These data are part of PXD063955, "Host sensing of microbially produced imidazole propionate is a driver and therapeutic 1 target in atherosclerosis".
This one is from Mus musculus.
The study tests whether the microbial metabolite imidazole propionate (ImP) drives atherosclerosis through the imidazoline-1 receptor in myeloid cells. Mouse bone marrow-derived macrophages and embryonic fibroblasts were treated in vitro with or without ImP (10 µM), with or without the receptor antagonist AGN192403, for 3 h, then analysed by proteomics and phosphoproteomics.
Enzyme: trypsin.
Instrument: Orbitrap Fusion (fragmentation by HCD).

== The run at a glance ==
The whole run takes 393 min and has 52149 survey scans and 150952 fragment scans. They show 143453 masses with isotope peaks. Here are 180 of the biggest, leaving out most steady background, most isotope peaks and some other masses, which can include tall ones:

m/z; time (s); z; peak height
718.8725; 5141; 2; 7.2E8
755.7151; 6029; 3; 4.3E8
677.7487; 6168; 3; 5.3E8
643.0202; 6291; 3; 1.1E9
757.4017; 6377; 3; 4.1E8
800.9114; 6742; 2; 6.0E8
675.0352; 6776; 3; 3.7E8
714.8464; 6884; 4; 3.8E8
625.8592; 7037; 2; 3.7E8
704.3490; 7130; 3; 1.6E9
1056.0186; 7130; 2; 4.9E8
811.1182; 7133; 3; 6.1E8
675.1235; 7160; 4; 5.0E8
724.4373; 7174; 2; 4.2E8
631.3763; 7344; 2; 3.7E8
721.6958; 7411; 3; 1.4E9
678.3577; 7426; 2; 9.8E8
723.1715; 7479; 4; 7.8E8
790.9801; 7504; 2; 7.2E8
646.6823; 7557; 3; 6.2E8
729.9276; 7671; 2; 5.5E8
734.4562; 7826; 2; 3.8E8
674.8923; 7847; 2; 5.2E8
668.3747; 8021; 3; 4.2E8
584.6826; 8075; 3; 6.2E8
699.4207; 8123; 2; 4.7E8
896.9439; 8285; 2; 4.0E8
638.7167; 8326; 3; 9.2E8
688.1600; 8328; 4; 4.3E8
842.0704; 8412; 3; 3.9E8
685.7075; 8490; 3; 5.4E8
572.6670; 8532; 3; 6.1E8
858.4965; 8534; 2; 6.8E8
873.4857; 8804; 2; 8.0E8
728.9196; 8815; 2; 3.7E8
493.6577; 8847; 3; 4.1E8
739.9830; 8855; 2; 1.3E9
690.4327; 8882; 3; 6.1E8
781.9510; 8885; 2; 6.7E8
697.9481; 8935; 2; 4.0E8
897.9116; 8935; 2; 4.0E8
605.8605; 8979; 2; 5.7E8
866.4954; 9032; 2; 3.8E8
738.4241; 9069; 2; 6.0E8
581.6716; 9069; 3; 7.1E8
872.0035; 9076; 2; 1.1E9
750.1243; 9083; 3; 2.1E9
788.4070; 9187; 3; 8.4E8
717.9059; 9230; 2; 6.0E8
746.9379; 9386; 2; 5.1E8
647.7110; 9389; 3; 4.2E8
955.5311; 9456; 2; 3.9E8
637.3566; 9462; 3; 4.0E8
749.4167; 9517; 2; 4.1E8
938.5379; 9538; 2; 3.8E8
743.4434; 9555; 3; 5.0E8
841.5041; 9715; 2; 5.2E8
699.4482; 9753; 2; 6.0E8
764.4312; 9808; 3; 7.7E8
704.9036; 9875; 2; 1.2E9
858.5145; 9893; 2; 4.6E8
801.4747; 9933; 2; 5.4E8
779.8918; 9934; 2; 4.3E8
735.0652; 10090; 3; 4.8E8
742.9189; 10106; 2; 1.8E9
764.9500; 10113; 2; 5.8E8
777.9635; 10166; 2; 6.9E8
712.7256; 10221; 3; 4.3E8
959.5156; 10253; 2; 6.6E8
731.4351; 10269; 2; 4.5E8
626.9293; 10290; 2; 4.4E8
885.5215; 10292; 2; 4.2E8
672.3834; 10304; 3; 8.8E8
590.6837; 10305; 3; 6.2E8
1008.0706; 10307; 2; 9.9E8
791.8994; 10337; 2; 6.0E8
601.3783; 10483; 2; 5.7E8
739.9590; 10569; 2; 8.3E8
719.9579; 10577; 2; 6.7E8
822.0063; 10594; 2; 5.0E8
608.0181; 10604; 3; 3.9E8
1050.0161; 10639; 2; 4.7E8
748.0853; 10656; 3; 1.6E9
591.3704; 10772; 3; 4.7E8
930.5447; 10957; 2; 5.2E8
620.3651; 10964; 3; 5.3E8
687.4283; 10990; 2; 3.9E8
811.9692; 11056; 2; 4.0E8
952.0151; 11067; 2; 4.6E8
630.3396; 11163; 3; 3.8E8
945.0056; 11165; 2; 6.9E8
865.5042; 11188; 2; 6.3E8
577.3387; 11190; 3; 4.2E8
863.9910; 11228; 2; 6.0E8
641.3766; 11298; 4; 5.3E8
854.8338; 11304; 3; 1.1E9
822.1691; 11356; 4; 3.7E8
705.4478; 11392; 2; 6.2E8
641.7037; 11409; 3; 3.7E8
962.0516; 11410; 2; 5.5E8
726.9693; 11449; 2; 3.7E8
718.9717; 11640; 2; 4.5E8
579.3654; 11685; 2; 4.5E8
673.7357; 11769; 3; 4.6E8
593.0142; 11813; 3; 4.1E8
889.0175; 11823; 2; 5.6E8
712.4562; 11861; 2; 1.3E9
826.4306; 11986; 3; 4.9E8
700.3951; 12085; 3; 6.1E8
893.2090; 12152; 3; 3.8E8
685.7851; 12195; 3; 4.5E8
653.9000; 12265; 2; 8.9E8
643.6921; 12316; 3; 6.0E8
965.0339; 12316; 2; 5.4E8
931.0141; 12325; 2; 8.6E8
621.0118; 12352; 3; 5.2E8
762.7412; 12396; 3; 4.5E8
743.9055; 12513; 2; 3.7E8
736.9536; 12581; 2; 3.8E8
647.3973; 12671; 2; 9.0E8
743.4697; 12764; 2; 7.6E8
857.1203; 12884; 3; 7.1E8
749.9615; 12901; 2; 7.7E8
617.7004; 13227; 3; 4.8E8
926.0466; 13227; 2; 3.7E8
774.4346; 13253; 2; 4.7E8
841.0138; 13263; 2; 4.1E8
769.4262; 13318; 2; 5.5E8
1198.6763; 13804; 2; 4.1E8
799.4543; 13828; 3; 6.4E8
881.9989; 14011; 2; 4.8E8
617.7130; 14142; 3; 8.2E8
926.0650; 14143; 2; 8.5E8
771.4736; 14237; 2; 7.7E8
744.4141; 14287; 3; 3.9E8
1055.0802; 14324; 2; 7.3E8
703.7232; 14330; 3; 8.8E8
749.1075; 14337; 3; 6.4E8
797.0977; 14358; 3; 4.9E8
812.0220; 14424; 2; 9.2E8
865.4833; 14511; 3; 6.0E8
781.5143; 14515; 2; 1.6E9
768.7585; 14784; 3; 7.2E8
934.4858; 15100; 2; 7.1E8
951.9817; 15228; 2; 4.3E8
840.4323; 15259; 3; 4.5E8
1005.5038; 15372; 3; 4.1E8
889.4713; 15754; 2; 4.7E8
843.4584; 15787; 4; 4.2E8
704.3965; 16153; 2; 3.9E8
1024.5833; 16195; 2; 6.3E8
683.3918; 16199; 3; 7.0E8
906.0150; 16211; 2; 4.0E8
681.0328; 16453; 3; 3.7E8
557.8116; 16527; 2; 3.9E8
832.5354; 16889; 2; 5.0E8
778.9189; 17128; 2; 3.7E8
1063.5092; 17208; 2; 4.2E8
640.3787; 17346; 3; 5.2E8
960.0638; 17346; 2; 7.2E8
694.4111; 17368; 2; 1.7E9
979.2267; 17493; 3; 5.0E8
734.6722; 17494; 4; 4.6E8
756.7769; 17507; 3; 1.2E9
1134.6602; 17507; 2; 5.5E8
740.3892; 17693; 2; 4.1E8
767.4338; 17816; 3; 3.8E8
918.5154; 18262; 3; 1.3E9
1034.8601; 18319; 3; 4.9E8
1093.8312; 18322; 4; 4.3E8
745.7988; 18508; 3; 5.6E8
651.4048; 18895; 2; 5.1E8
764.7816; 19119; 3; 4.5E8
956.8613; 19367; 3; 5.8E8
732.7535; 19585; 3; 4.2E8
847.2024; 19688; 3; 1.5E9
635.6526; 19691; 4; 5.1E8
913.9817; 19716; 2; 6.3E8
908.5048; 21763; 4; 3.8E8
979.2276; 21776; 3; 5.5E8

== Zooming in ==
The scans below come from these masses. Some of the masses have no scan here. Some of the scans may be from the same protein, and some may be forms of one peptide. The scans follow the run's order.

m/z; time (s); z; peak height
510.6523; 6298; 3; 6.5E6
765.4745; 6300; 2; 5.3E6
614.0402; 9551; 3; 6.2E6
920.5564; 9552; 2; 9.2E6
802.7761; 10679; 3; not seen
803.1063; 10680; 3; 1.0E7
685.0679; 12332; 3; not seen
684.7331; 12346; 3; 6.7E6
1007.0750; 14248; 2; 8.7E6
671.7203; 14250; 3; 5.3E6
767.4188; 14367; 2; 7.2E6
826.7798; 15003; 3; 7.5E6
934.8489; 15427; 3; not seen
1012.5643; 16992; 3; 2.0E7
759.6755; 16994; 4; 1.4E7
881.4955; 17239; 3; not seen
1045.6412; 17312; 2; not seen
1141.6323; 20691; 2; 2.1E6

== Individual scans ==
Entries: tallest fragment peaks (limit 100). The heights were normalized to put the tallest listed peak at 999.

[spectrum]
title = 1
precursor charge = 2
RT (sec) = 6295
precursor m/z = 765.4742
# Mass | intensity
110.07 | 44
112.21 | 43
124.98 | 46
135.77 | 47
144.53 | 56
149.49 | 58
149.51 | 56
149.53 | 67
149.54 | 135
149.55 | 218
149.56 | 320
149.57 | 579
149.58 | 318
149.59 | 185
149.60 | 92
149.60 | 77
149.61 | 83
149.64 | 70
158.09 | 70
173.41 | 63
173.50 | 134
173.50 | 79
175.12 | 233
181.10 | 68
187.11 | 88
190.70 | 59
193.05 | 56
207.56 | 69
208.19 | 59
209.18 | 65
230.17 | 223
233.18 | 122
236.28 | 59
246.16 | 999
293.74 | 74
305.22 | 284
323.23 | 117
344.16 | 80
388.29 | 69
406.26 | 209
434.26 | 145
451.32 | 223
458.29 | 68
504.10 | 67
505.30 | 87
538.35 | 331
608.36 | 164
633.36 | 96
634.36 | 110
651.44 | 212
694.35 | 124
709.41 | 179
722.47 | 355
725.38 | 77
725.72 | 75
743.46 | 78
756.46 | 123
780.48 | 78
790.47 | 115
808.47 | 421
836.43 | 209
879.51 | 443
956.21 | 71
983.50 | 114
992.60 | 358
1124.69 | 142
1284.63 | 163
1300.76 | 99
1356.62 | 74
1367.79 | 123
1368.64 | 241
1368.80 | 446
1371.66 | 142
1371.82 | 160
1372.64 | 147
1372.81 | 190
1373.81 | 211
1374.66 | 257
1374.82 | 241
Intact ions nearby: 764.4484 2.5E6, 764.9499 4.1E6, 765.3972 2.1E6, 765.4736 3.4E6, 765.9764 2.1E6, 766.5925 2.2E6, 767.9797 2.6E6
Top candidate: (tmtpro)-TTTTVAISK(tmtpro) (very high)
Annotated peaks:
305.22	whole tag
406.26	b1
451.32	y1
538.35	y2
608.36	b3
651.44	y3
709.41	b4
722.47	y4
756.46	parent-H2O++
790.47	b5-H2O
808.47	b5
879.51	b6
992.60	b7
1124.69	y8
Looks chimeric with: (tmtpro)-EATTEFSVDAR, 2+, precursor 765.39. Ions: y1 175.12, y2 246.16, b2 505.30, y6 694.35, b5 836.43, b6 983.50, b9 1284.63

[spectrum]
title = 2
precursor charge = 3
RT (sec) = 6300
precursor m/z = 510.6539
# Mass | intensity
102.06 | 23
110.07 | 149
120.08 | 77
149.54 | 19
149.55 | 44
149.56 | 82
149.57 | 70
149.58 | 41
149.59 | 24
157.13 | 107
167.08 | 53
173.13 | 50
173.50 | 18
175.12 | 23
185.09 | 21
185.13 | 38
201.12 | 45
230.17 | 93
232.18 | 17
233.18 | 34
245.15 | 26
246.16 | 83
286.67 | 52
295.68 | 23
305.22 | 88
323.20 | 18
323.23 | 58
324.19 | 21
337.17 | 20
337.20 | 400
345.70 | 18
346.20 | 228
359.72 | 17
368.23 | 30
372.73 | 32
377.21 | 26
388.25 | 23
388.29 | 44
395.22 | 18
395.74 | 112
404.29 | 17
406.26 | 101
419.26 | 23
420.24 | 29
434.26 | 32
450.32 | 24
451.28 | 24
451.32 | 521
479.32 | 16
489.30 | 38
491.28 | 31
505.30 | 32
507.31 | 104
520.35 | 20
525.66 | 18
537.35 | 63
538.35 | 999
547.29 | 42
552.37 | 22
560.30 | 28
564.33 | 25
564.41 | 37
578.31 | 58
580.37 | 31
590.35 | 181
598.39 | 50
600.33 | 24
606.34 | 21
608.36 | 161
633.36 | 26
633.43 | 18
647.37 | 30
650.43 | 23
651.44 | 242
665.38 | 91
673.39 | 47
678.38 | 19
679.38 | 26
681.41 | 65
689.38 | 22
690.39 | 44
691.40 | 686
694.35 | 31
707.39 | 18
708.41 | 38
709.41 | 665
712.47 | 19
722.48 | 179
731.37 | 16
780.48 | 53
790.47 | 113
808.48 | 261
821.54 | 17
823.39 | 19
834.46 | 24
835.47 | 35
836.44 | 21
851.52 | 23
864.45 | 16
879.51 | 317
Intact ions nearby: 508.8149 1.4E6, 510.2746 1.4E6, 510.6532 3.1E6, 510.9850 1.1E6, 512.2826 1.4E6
Same neutral mass as scan 1, at another charge and at about the same time. The peaks in common include that scan's b3, b4, b5, b6, y1, y2, y3 and y4.
Top candidate: (tmtpro)-TTTTVAISK(tmtpro) (very high)
Annotated peaks:
157.13	int. AI-CO
173.13	int. TV-CO
185.13	int. AI
201.12	int. TV
305.22	whole tag
406.26	b1
451.32	y1
479.32	a2
489.30	b2-H2O
507.31	b2
520.35	y2-H2O
538.35	y2
580.37	a3
590.35	b3-H2O
608.36	b3
633.43	y3-H2O
651.44	y3
681.41	a4
691.40	b4-H2O
709.41	b4
722.48	y4
780.48	a5
790.47	b5-H2O
808.48	b5
821.54	y5
851.52	a6
879.51	b6

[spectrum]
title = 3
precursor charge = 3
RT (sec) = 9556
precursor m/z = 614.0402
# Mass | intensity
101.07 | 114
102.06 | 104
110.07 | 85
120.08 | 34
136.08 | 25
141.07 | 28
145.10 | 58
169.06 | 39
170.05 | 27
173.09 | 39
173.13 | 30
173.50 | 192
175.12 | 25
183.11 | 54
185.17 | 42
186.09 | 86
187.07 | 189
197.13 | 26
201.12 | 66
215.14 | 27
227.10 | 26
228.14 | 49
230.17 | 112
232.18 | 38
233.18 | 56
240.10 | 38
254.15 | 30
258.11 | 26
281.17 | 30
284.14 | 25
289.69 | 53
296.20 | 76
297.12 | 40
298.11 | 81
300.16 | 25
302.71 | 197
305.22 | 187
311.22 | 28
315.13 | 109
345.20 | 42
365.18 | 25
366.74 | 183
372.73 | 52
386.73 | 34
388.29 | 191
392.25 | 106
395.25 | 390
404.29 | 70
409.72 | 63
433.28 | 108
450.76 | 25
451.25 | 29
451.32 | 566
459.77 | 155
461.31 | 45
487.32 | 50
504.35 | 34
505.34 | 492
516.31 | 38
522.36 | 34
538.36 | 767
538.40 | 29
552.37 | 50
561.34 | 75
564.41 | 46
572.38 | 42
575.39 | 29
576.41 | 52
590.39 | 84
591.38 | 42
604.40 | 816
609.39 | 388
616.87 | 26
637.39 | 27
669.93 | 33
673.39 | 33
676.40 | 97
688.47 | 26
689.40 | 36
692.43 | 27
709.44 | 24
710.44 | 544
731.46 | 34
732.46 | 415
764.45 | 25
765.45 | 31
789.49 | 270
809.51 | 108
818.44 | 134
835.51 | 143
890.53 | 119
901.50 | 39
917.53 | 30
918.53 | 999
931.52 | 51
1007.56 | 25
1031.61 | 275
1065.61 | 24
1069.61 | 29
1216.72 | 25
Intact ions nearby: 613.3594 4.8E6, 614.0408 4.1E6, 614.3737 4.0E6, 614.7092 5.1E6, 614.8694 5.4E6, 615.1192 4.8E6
Top candidate: (tmtpro)-SLVQGELVTASK(tmtpro) (very high)
Annotated peaks:
101.07	imm Q
102.06	imm E
145.10	int. TA-CO
169.06	int. GE-H2O
173.09	int. TA
173.13	int. VT-CO
183.11	int. VT-H2O
186.09	int. QG
187.07	int. GE
201.12	int. VT
228.14	int. VQ
296.20	y3-H2O++
297.12	int. QGE-H2O
300.16	int. GEL
305.22	whole tag
315.13	int. QGE
392.25	b1
451.32	y1
487.32	b2-H2O
505.34	b2
538.36	y2
576.41	a3
591.38	y3-H2O
604.40	b3
609.39	y3
692.43	y4-H2O
710.44	y4
732.46	b4
789.49	b5
809.51	y5
890.53	a6
901.50	b6-NH3
918.53	b6
1031.61	b7

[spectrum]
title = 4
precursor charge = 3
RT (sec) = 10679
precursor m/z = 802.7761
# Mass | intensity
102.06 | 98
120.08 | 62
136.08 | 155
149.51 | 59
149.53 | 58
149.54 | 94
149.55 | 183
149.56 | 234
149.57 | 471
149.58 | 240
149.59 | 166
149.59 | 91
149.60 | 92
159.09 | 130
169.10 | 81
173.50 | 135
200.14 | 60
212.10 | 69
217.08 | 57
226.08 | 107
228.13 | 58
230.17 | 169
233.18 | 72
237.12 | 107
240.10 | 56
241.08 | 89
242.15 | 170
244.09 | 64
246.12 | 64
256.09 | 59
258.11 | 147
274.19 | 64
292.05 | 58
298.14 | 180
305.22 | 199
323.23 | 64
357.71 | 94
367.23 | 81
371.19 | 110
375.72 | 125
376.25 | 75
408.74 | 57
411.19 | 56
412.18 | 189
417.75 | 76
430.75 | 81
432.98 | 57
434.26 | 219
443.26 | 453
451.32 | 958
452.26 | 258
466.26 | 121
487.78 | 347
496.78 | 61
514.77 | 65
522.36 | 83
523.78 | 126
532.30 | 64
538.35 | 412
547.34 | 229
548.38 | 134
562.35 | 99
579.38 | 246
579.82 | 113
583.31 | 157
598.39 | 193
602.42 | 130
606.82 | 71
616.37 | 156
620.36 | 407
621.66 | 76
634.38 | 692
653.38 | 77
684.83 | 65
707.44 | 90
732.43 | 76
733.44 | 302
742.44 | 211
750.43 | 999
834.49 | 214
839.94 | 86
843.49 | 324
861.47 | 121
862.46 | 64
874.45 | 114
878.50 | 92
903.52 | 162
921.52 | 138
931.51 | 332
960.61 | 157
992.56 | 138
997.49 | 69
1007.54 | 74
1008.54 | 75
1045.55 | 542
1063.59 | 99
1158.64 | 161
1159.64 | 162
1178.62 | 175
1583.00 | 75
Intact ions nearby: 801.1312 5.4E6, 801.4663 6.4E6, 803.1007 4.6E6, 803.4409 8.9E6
Top candidate: (tmtpro)-EISPAENILQEQPDSK(tmtpro) (very high)
Annotated peaks:
102.06	imm E
298.14	int. PAE
305.22	whole tag
371.19	int. LQE
375.72	y4++
412.18	int. PAEN
430.75	y5-H2O++
434.26	b1
451.32	y1
538.35	y2
547.34	b2
616.37	b3-H2O
634.38	b3
653.38	y3
732.43	y4-H2O
750.43	y4
861.47	y5-NH3
878.50	y5
903.52	a6
931.51	b6
1007.54	y6
1008.54	y6 iso1
1045.55	b7
1158.64	b8
1159.64	b8 iso1

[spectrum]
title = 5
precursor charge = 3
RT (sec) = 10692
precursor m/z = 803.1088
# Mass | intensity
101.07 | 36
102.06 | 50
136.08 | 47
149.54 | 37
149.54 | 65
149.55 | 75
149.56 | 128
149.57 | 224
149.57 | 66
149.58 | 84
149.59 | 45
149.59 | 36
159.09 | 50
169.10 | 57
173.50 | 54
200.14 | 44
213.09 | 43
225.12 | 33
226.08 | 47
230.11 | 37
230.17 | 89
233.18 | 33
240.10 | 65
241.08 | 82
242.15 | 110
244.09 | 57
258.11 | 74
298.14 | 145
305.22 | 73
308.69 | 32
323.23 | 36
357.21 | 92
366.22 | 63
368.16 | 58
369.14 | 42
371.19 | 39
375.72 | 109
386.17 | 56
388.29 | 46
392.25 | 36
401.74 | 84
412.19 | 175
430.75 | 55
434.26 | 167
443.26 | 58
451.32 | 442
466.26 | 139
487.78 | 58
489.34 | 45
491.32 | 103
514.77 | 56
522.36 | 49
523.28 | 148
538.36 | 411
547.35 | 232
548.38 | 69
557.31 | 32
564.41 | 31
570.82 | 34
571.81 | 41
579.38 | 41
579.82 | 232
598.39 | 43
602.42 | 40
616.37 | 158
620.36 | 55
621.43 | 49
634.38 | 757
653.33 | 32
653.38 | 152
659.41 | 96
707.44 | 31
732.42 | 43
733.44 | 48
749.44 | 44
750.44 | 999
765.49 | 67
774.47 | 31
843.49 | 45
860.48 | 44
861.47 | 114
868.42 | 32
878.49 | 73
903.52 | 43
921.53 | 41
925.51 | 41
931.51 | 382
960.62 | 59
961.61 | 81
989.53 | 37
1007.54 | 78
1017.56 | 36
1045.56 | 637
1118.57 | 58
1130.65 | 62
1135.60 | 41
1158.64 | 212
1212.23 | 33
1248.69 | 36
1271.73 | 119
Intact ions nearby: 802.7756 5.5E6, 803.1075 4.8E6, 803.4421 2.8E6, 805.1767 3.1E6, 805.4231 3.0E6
Top candidate: (tmtpro)-EISPAENILQEQPDSK(tmtpro) with an M+1 precursor (very high)
Annotated peaks:
101.07	imm Q
102.06	imm E
169.10	int. PA
213.09	int. PD
226.08	int. EN-H2O
230.11	int. QE-CO
240.10	int. QE-H2O
242.15	int. LQ
244.09	int. EN
258.11	int. QE
298.14	int. PAE
305.22	whole tag
368.16	int. QEQ-H2O
371.19	int. LQE
375.72	y4++
386.17	int. QEQ
412.19	int. PAEN
430.75	y5-H2O++
434.26	b1
451.32	y1
538.36	y2
547.35	b2
616.37	b3-H2O
634.38	b3
653.38	y3
732.42	y4-H2O
750.44	y4
860.48	y5-H2O
861.47	y5-NH3
878.49	y5
903.52	a6
931.51	b6
989.53	y6-H2O
1007.54	y6
1017.56	a7
1045.56	b7
1118.57	y7-NH3
1130.65	a8
1135.60	y7
1158.64	b8
1248.69	y8
1271.73	b9

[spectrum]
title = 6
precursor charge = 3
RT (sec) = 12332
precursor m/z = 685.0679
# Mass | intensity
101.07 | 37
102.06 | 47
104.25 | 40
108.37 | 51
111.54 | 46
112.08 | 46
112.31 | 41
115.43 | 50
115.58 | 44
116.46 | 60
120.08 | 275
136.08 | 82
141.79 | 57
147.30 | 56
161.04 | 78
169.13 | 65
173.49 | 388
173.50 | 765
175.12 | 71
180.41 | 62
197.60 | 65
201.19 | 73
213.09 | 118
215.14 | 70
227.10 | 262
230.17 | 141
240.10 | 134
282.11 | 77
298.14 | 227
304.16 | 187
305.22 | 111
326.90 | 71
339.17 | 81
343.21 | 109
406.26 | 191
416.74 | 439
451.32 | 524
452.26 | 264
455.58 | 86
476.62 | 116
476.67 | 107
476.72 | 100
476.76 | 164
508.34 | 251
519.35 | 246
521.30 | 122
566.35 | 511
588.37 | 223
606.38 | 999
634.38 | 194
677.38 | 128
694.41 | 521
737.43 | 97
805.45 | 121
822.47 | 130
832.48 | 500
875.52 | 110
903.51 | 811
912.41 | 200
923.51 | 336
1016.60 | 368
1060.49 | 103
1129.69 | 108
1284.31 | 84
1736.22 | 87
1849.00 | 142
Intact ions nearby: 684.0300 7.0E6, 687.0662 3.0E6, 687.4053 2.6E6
Top candidate: (tmtpro)-TISPEALLTQQDK(tmtpro) with an M+1 precursor (very high)
Annotated peaks:
101.07	imm Q
102.06	imm E
215.14	int. LT
227.10	int. PE
298.14	int. PEA
305.22	whole tag
406.26	b1
451.32	y1
519.35	b2
566.35	y2
588.37	b3-H2O
606.38	b3
677.38	y3-NH3
694.41	y3
805.45	y4-NH3
822.47	y4
832.48	b5
875.52	a6
903.51	b6
923.51	y5
1016.60	b7
1129.69	b8

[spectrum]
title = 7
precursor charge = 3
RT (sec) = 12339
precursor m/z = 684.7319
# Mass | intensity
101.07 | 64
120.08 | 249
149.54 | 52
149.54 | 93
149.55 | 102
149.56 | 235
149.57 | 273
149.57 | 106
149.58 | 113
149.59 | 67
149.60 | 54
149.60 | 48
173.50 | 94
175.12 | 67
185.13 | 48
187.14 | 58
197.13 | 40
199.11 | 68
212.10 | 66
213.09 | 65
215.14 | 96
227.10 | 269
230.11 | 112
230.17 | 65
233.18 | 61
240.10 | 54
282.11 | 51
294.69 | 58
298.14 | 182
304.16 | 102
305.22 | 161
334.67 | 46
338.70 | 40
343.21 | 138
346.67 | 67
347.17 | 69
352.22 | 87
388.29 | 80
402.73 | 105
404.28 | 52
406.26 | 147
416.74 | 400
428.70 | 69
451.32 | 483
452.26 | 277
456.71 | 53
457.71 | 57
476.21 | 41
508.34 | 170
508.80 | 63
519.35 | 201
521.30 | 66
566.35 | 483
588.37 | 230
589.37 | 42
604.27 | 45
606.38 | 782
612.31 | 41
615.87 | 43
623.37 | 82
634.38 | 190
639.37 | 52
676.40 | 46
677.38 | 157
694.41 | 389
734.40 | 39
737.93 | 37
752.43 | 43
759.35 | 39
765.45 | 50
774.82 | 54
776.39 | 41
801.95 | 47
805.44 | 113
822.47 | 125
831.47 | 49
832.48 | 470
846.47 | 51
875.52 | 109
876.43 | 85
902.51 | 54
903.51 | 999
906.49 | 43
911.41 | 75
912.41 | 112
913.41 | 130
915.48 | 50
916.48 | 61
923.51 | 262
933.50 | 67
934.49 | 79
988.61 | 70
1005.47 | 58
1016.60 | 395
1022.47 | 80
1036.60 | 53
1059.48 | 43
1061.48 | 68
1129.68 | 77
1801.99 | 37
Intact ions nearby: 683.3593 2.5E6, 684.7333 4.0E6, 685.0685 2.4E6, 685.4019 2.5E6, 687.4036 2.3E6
Top candidate: (tmtpro)-TISPEALLTQQDK(tmtpro) (very high)
Annotated peaks:
101.07	imm Q
185.13	int. AL
187.14	int. LT-CO
197.13	int. LT-H2O
199.11	int. PE-CO
212.10	int. TQ-H2O
215.14	int. LT
227.10	int. PE
230.11	int. TQ
298.14	int. PEA
305.22	whole tag
338.70	y3-H2O++
402.73	y4-H2O++
406.26	b1
451.32	y1
519.35	b2
566.35	y2
588.37	b3-H2O
606.38	b3
676.40	y3-H2O
677.38	y3-NH3
694.41	y3
805.44	y4-NH3
822.47	y4
832.48	b5
875.52	a6
903.51	b6
906.49	y5-NH3
923.51	y5
988.61	a7
1016.60	b7
1036.60	y6
1129.68	b8

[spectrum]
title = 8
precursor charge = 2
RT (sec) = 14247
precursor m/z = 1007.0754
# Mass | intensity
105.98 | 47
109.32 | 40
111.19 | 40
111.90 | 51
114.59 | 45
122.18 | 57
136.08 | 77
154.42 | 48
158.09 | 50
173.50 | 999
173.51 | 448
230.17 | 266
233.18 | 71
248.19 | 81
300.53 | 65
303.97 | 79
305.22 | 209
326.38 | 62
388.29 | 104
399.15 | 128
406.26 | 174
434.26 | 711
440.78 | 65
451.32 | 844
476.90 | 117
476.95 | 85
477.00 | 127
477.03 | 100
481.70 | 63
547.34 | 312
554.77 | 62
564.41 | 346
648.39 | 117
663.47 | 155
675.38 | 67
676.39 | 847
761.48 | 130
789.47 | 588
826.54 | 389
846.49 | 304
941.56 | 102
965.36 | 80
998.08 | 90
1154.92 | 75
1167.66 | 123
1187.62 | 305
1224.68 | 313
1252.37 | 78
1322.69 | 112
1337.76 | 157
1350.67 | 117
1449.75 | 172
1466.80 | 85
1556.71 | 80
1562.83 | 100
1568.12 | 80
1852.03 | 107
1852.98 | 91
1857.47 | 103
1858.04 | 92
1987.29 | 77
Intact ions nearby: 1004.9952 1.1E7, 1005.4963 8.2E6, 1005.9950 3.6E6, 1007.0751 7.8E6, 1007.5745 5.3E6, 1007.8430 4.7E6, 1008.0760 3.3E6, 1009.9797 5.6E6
Top candidate: (tmtpro)-EIELGPEDYVIK(tmtpro) (very high)
Annotated peaks:
136.08	imm Y
305.22	whole tag
399.15	int. GPED
406.26	a1
434.26	b1
451.32	y1
547.34	b2
564.41	y2
648.39	a3
663.47	y3
676.39	b3
761.48	a4
789.47	b4
826.54	y4
846.49	b5
941.56	y5
998.08	parent-H2O++
1167.66	y7
1187.62	b8
1224.68	y8
1322.69	a9
1337.76	y9
1350.67	b9
1449.75	b10
1466.80	y10
1562.83	b11

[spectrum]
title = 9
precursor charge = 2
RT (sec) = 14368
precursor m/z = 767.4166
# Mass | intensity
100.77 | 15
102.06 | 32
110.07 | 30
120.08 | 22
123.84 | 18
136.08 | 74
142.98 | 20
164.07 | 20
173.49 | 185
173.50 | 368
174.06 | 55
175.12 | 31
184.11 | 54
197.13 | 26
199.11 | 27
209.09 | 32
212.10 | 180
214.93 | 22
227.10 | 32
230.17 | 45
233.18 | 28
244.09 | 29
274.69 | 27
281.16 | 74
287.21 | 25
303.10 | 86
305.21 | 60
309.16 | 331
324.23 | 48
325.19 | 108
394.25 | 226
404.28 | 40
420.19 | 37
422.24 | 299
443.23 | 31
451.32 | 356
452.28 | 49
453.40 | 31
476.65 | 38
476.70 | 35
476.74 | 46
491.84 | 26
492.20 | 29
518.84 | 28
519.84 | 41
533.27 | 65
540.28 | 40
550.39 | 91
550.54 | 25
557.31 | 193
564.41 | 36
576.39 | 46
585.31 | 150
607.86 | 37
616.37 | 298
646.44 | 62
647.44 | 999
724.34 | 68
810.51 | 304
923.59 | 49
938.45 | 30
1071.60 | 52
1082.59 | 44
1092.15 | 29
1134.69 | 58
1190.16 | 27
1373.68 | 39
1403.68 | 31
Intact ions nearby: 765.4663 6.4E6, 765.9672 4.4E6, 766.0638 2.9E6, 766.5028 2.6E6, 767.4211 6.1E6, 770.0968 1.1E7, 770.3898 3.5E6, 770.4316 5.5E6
Top candidate: (ac)-MEPPNLYPVK(tmtpro) (very high)
Annotated peaks:
102.06	imm E
136.08	imm Y
174.06	b1
303.10	b2
305.21	whole tag
309.16	int. PPN
325.19	int. PNL
422.24	int. PPNL
451.32	y1
550.39	y2
585.31	int. PPNLY
607.86	y8-NH3++
616.37	y8++
647.44	y3
724.34	b6
810.51	y4
923.59	y5
1134.69	y7

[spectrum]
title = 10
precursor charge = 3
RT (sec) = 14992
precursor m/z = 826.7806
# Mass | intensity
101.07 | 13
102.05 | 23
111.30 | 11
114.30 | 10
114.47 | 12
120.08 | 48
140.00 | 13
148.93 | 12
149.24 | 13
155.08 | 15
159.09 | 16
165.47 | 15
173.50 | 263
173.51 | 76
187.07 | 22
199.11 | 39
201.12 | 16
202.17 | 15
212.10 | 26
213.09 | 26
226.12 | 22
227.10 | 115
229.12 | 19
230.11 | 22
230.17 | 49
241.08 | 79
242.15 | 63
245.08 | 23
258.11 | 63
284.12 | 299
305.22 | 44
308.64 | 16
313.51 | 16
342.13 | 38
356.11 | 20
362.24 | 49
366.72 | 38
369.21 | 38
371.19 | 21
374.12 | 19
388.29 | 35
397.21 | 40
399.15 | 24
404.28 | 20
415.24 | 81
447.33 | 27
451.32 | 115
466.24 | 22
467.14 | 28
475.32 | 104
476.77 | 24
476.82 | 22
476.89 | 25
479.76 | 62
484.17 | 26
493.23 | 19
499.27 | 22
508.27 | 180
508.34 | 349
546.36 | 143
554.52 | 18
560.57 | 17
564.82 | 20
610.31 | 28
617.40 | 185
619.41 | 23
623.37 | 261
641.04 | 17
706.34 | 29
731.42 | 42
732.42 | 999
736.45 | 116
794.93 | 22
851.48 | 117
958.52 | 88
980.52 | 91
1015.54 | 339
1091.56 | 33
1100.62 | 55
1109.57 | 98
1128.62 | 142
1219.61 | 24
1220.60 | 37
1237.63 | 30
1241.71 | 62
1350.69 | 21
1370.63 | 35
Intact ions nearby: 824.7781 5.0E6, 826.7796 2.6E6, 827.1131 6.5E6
Top candidate: (tmtpro)-GIAADPEGLLQEEDLDGK(tmtpro) (very high)
Annotated peaks:
101.07	imm Q
102.05	imm E
187.07	int. AD
199.11	int. PE-CO
201.12	int. DL-CO
213.09	int. DP
227.10	int. PE
229.12	int. DL
230.11	int. QE-CO
242.15	int. LQ
245.08	int. ED
258.11	int. QE
284.12	int. ADP
305.22	whole tag
342.13	int. DPE
356.11	int. EED-H2O
362.24	b1
371.19	int. LQE
374.12	int. EED
397.21	int. PEGL
399.15	int. DPEG
447.33	a2
451.32	y1
475.32	b2
508.34	y2
546.36	b3
610.31	y8-H2O++
617.40	b4
623.37	y3
732.42	b5
736.45	y4
851.48	y5
958.52	b7
980.52	y6
1015.54	b8
1091.56	y7-H2O
1100.62	a9
1109.57	y7
1128.62	b9
1219.61	y8-H2O
1220.60	y8-NH3
1237.63	y8
1241.71	b10

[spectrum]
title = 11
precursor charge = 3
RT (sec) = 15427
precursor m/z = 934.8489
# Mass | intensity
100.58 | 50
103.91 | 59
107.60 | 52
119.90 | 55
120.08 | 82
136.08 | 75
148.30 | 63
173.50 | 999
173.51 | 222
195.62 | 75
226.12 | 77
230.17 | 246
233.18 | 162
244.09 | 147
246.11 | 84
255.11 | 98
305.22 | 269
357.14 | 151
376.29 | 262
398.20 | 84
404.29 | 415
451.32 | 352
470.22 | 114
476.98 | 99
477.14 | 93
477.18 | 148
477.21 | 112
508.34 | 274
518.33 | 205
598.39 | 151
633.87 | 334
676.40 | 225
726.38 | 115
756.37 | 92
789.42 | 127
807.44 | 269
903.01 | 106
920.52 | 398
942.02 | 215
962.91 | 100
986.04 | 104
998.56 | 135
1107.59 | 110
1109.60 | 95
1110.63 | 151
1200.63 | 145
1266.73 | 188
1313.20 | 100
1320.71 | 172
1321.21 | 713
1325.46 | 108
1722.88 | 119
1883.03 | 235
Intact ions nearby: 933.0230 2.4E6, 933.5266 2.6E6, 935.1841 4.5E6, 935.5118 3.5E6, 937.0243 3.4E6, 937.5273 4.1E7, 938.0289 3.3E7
Top candidate: (tmtpro)-VNASMLPQYIDRPVC(cam)FVGK(tmtpro) (very high)
Annotated peaks:
120.08	imm F
136.08	imm Y
226.12	int. PQ
305.22	whole tag
376.29	a1
404.29	b1
451.32	y1
508.34	y2
518.33	b2
633.87	y8++
676.40	b4
789.42	b5-H2O
807.44	b5
920.52	b6
942.02	y13++
998.56	y14++
1107.59	y16++
1110.63	y7
1266.73	y8
1883.03	y13

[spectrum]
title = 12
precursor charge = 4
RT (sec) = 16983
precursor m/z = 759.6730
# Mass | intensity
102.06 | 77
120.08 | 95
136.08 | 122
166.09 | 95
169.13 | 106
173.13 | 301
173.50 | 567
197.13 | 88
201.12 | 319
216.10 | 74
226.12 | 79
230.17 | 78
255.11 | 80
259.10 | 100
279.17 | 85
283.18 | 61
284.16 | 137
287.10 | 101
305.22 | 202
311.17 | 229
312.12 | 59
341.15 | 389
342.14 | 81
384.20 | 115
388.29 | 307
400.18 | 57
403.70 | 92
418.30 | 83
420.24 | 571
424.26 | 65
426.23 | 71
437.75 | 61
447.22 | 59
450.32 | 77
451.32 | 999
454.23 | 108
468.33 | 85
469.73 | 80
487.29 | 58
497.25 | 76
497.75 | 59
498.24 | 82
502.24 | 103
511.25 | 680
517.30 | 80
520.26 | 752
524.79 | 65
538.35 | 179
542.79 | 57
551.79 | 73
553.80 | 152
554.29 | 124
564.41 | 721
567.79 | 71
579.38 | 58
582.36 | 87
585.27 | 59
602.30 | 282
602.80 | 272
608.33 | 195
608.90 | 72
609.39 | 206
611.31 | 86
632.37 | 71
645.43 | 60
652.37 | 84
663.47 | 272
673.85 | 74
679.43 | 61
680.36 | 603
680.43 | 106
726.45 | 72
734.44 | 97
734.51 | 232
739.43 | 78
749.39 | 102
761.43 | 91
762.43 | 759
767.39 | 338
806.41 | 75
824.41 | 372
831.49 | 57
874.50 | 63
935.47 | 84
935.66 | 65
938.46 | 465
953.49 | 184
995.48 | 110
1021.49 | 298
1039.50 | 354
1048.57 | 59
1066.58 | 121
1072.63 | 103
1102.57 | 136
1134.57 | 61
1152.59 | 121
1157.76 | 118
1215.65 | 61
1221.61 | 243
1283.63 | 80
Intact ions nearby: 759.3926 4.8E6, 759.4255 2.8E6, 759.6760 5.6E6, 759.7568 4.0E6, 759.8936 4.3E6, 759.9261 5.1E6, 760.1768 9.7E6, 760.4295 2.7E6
Top candidate: (ac)-ASEK(tmtpro)PQDLMVTC(cam)TAPVNIAVIK(tmtpro) (high)
Annotated peaks:
102.06	imm E
305.22	whole tag
311.17	int. PVN
312.12	b3-H2O
341.15	int. PQD
424.26	int. PVNI
451.32	y1
454.23	int. PQDL
542.79	b7-H2O++
551.79	b7++
564.41	y2
579.38	y8++
585.27	int. PQDLM
608.33	b8++
663.47	y3
673.85	b9++
734.44	a4
734.51	y4
762.43	b4
1102.57	b7
1157.76	y8
1215.65	b8
Looks chimeric with: (tmtpro)-FLDEGSLC(cam)GLSIAASK(tmtpro), 3+, precursor 759.42. Ions: y2 538.35, y3 609.39, y4 680.43, b6 953.49, b7 1066.58, b9 1283.63

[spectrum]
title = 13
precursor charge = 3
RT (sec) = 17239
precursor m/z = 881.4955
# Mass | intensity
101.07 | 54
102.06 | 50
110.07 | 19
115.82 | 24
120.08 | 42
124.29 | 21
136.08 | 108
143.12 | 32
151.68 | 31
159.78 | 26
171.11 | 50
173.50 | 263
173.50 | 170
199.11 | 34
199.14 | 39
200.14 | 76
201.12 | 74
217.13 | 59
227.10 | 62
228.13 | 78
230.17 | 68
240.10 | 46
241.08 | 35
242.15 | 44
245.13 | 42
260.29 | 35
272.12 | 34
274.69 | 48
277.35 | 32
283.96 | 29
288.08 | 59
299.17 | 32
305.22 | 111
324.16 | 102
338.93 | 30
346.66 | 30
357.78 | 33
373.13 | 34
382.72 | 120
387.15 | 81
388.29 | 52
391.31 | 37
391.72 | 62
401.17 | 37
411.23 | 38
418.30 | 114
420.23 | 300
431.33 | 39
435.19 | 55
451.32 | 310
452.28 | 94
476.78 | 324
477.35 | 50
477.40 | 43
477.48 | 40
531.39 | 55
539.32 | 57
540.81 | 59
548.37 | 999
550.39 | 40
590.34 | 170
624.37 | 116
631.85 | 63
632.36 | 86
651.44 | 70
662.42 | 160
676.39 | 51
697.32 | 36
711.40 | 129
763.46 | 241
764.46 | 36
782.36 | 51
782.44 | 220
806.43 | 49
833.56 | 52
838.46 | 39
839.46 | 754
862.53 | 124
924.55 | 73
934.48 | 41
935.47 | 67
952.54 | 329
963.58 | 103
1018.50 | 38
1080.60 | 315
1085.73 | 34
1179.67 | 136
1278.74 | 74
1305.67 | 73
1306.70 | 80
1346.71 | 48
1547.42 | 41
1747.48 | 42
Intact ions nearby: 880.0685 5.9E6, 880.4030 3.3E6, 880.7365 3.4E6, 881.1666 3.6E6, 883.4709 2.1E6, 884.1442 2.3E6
Top candidate: unknown

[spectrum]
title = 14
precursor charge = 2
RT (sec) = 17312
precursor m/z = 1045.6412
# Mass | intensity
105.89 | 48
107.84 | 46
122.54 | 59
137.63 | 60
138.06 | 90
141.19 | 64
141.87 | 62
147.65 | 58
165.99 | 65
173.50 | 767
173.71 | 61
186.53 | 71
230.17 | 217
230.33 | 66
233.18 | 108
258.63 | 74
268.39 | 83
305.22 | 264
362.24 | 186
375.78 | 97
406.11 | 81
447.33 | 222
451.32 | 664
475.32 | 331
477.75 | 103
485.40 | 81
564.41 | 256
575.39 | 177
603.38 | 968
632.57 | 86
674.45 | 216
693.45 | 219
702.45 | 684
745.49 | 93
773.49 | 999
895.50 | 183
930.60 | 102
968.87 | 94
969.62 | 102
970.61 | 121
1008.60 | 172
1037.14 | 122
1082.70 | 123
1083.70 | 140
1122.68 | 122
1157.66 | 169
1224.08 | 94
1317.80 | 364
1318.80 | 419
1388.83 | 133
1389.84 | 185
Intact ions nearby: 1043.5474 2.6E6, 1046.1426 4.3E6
Top candidate: (tmtpro)-GLQVAPVLLSDELK(tmtpro) (very high)
Annotated peaks:
305.22	whole tag
362.24	b1
447.33	a2
451.32	y1
475.32	b2
564.41	y2
575.39	a3
603.38	b3
674.45	a4
693.45	y3
702.45	b4
745.49	a5
773.49	b5
895.50	y5
969.62	b7
1008.60	y6
1037.14	parent-NH3++
1082.70	b8
1083.70	b8 iso1
1317.80	y9
1318.80	y9 iso1
1388.83	y10
1389.84	y10 iso1

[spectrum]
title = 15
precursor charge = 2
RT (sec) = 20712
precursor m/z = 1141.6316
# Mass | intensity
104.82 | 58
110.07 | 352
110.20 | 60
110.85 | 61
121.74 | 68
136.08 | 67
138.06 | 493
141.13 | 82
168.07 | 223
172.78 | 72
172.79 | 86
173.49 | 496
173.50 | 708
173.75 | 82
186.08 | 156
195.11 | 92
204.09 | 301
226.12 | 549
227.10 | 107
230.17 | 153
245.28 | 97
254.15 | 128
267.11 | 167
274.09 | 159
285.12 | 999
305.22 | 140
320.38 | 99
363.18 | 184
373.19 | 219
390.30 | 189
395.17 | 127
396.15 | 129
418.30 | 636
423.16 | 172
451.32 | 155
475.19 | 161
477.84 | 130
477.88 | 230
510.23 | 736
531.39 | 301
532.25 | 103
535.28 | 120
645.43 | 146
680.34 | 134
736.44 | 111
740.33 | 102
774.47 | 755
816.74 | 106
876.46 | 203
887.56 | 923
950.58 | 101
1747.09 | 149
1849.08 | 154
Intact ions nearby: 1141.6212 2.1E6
Top candidate: (tmtpro)-IINELPQFFPVGLPQHE (very high)
Annotated peaks:
110.07	imm H
226.12	int. PQ
254.15	int. PVG
267.11	y2-H2O
285.12	y2
305.22	whole tag
363.18	int. PQH
373.19	int. PQF
390.30	a1
395.17	y3-H2O
396.15	y3-NH3
418.30	b1
510.23	y4
531.39	b2
645.43	b3
680.34	y6
774.47	b4
876.46	y8
887.56	b5

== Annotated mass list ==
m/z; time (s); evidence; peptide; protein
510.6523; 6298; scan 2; (tmtpro)-TTTTVAISK(tmtpro); Mvd
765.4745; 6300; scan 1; (tmtpro)-TTTTVAISK(tmtpro); Mvd
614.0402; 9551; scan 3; (tmtpro)-SLVQGELVTASK(tmtpro); Add1
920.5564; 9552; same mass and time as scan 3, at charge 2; (tmtpro)-SLVQGELVTASK(tmtpro); Add1
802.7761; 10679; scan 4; (tmtpro)-EISPAENILQEQPDSK(tmtpro); Bub1b
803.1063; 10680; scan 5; (tmtpro)-EISPAENILQEQPDSK(tmtpro) with an M+1 precursor; Bub1b
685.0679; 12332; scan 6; (tmtpro)-TISPEALLTQQDK(tmtpro) with an M+1 precursor; Bub1b
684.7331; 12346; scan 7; (tmtpro)-TISPEALLTQQDK(tmtpro); Bub1b
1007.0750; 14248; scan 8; (tmtpro)-EIELGPEDYVIK(tmtpro); Bub1b
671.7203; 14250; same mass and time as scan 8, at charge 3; (tmtpro)-EIELGPEDYVIK(tmtpro); Bub1b
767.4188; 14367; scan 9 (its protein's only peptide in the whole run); (ac)-MEPPNLYPVK(tmtpro); Desi1 (rests on one peptide)
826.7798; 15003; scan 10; (tmtpro)-GIAADPEGLLQEEDLDGK(tmtpro); Bub1b
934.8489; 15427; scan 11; (tmtpro)-VNASMLPQYIDRPVC(cam)FVGK(tmtpro); Rpa3
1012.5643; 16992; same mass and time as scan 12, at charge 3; (ac)-ASEK(tmtpro)PQDLMVTC(cam)TAPVNIAVIK(tmtpro); Mvd
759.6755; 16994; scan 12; (ac)-ASEK(tmtpro)PQDLMVTC(cam)TAPVNIAVIK(tmtpro); Mvd
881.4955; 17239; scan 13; not assigned; -
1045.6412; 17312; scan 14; (tmtpro)-GLQVAPVLLSDELK(tmtpro); Mvd
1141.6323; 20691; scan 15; (tmtpro)-IINELPQFFPVGLPQHE; Rpa3

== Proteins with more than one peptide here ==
- Scans 1, 2, 12 and 14: 3 peptides of Diphosphomevalonate decarboxylase (Mvd, Q99JF5). These scans cover residues 2-23, 51-59 and 343-356 of its 401 residues.
- Scans 4, 5, 6, 7, 8 and 10: 4 peptides of Mitotic checkpoint serine/threonine-protein kinase BUB1 beta (Bub1b, Q9Z1S0). These scans cover residues 500-515, 623-640, 747-758 and 1031-1043 of its 1052 residues.
- Scans 11 and 15: 2 peptides of Replication protein A 14 kDa subunit (Rpa3, Q9CQ71). These scans cover residues 12-30 and 105-121 of its 121 residues.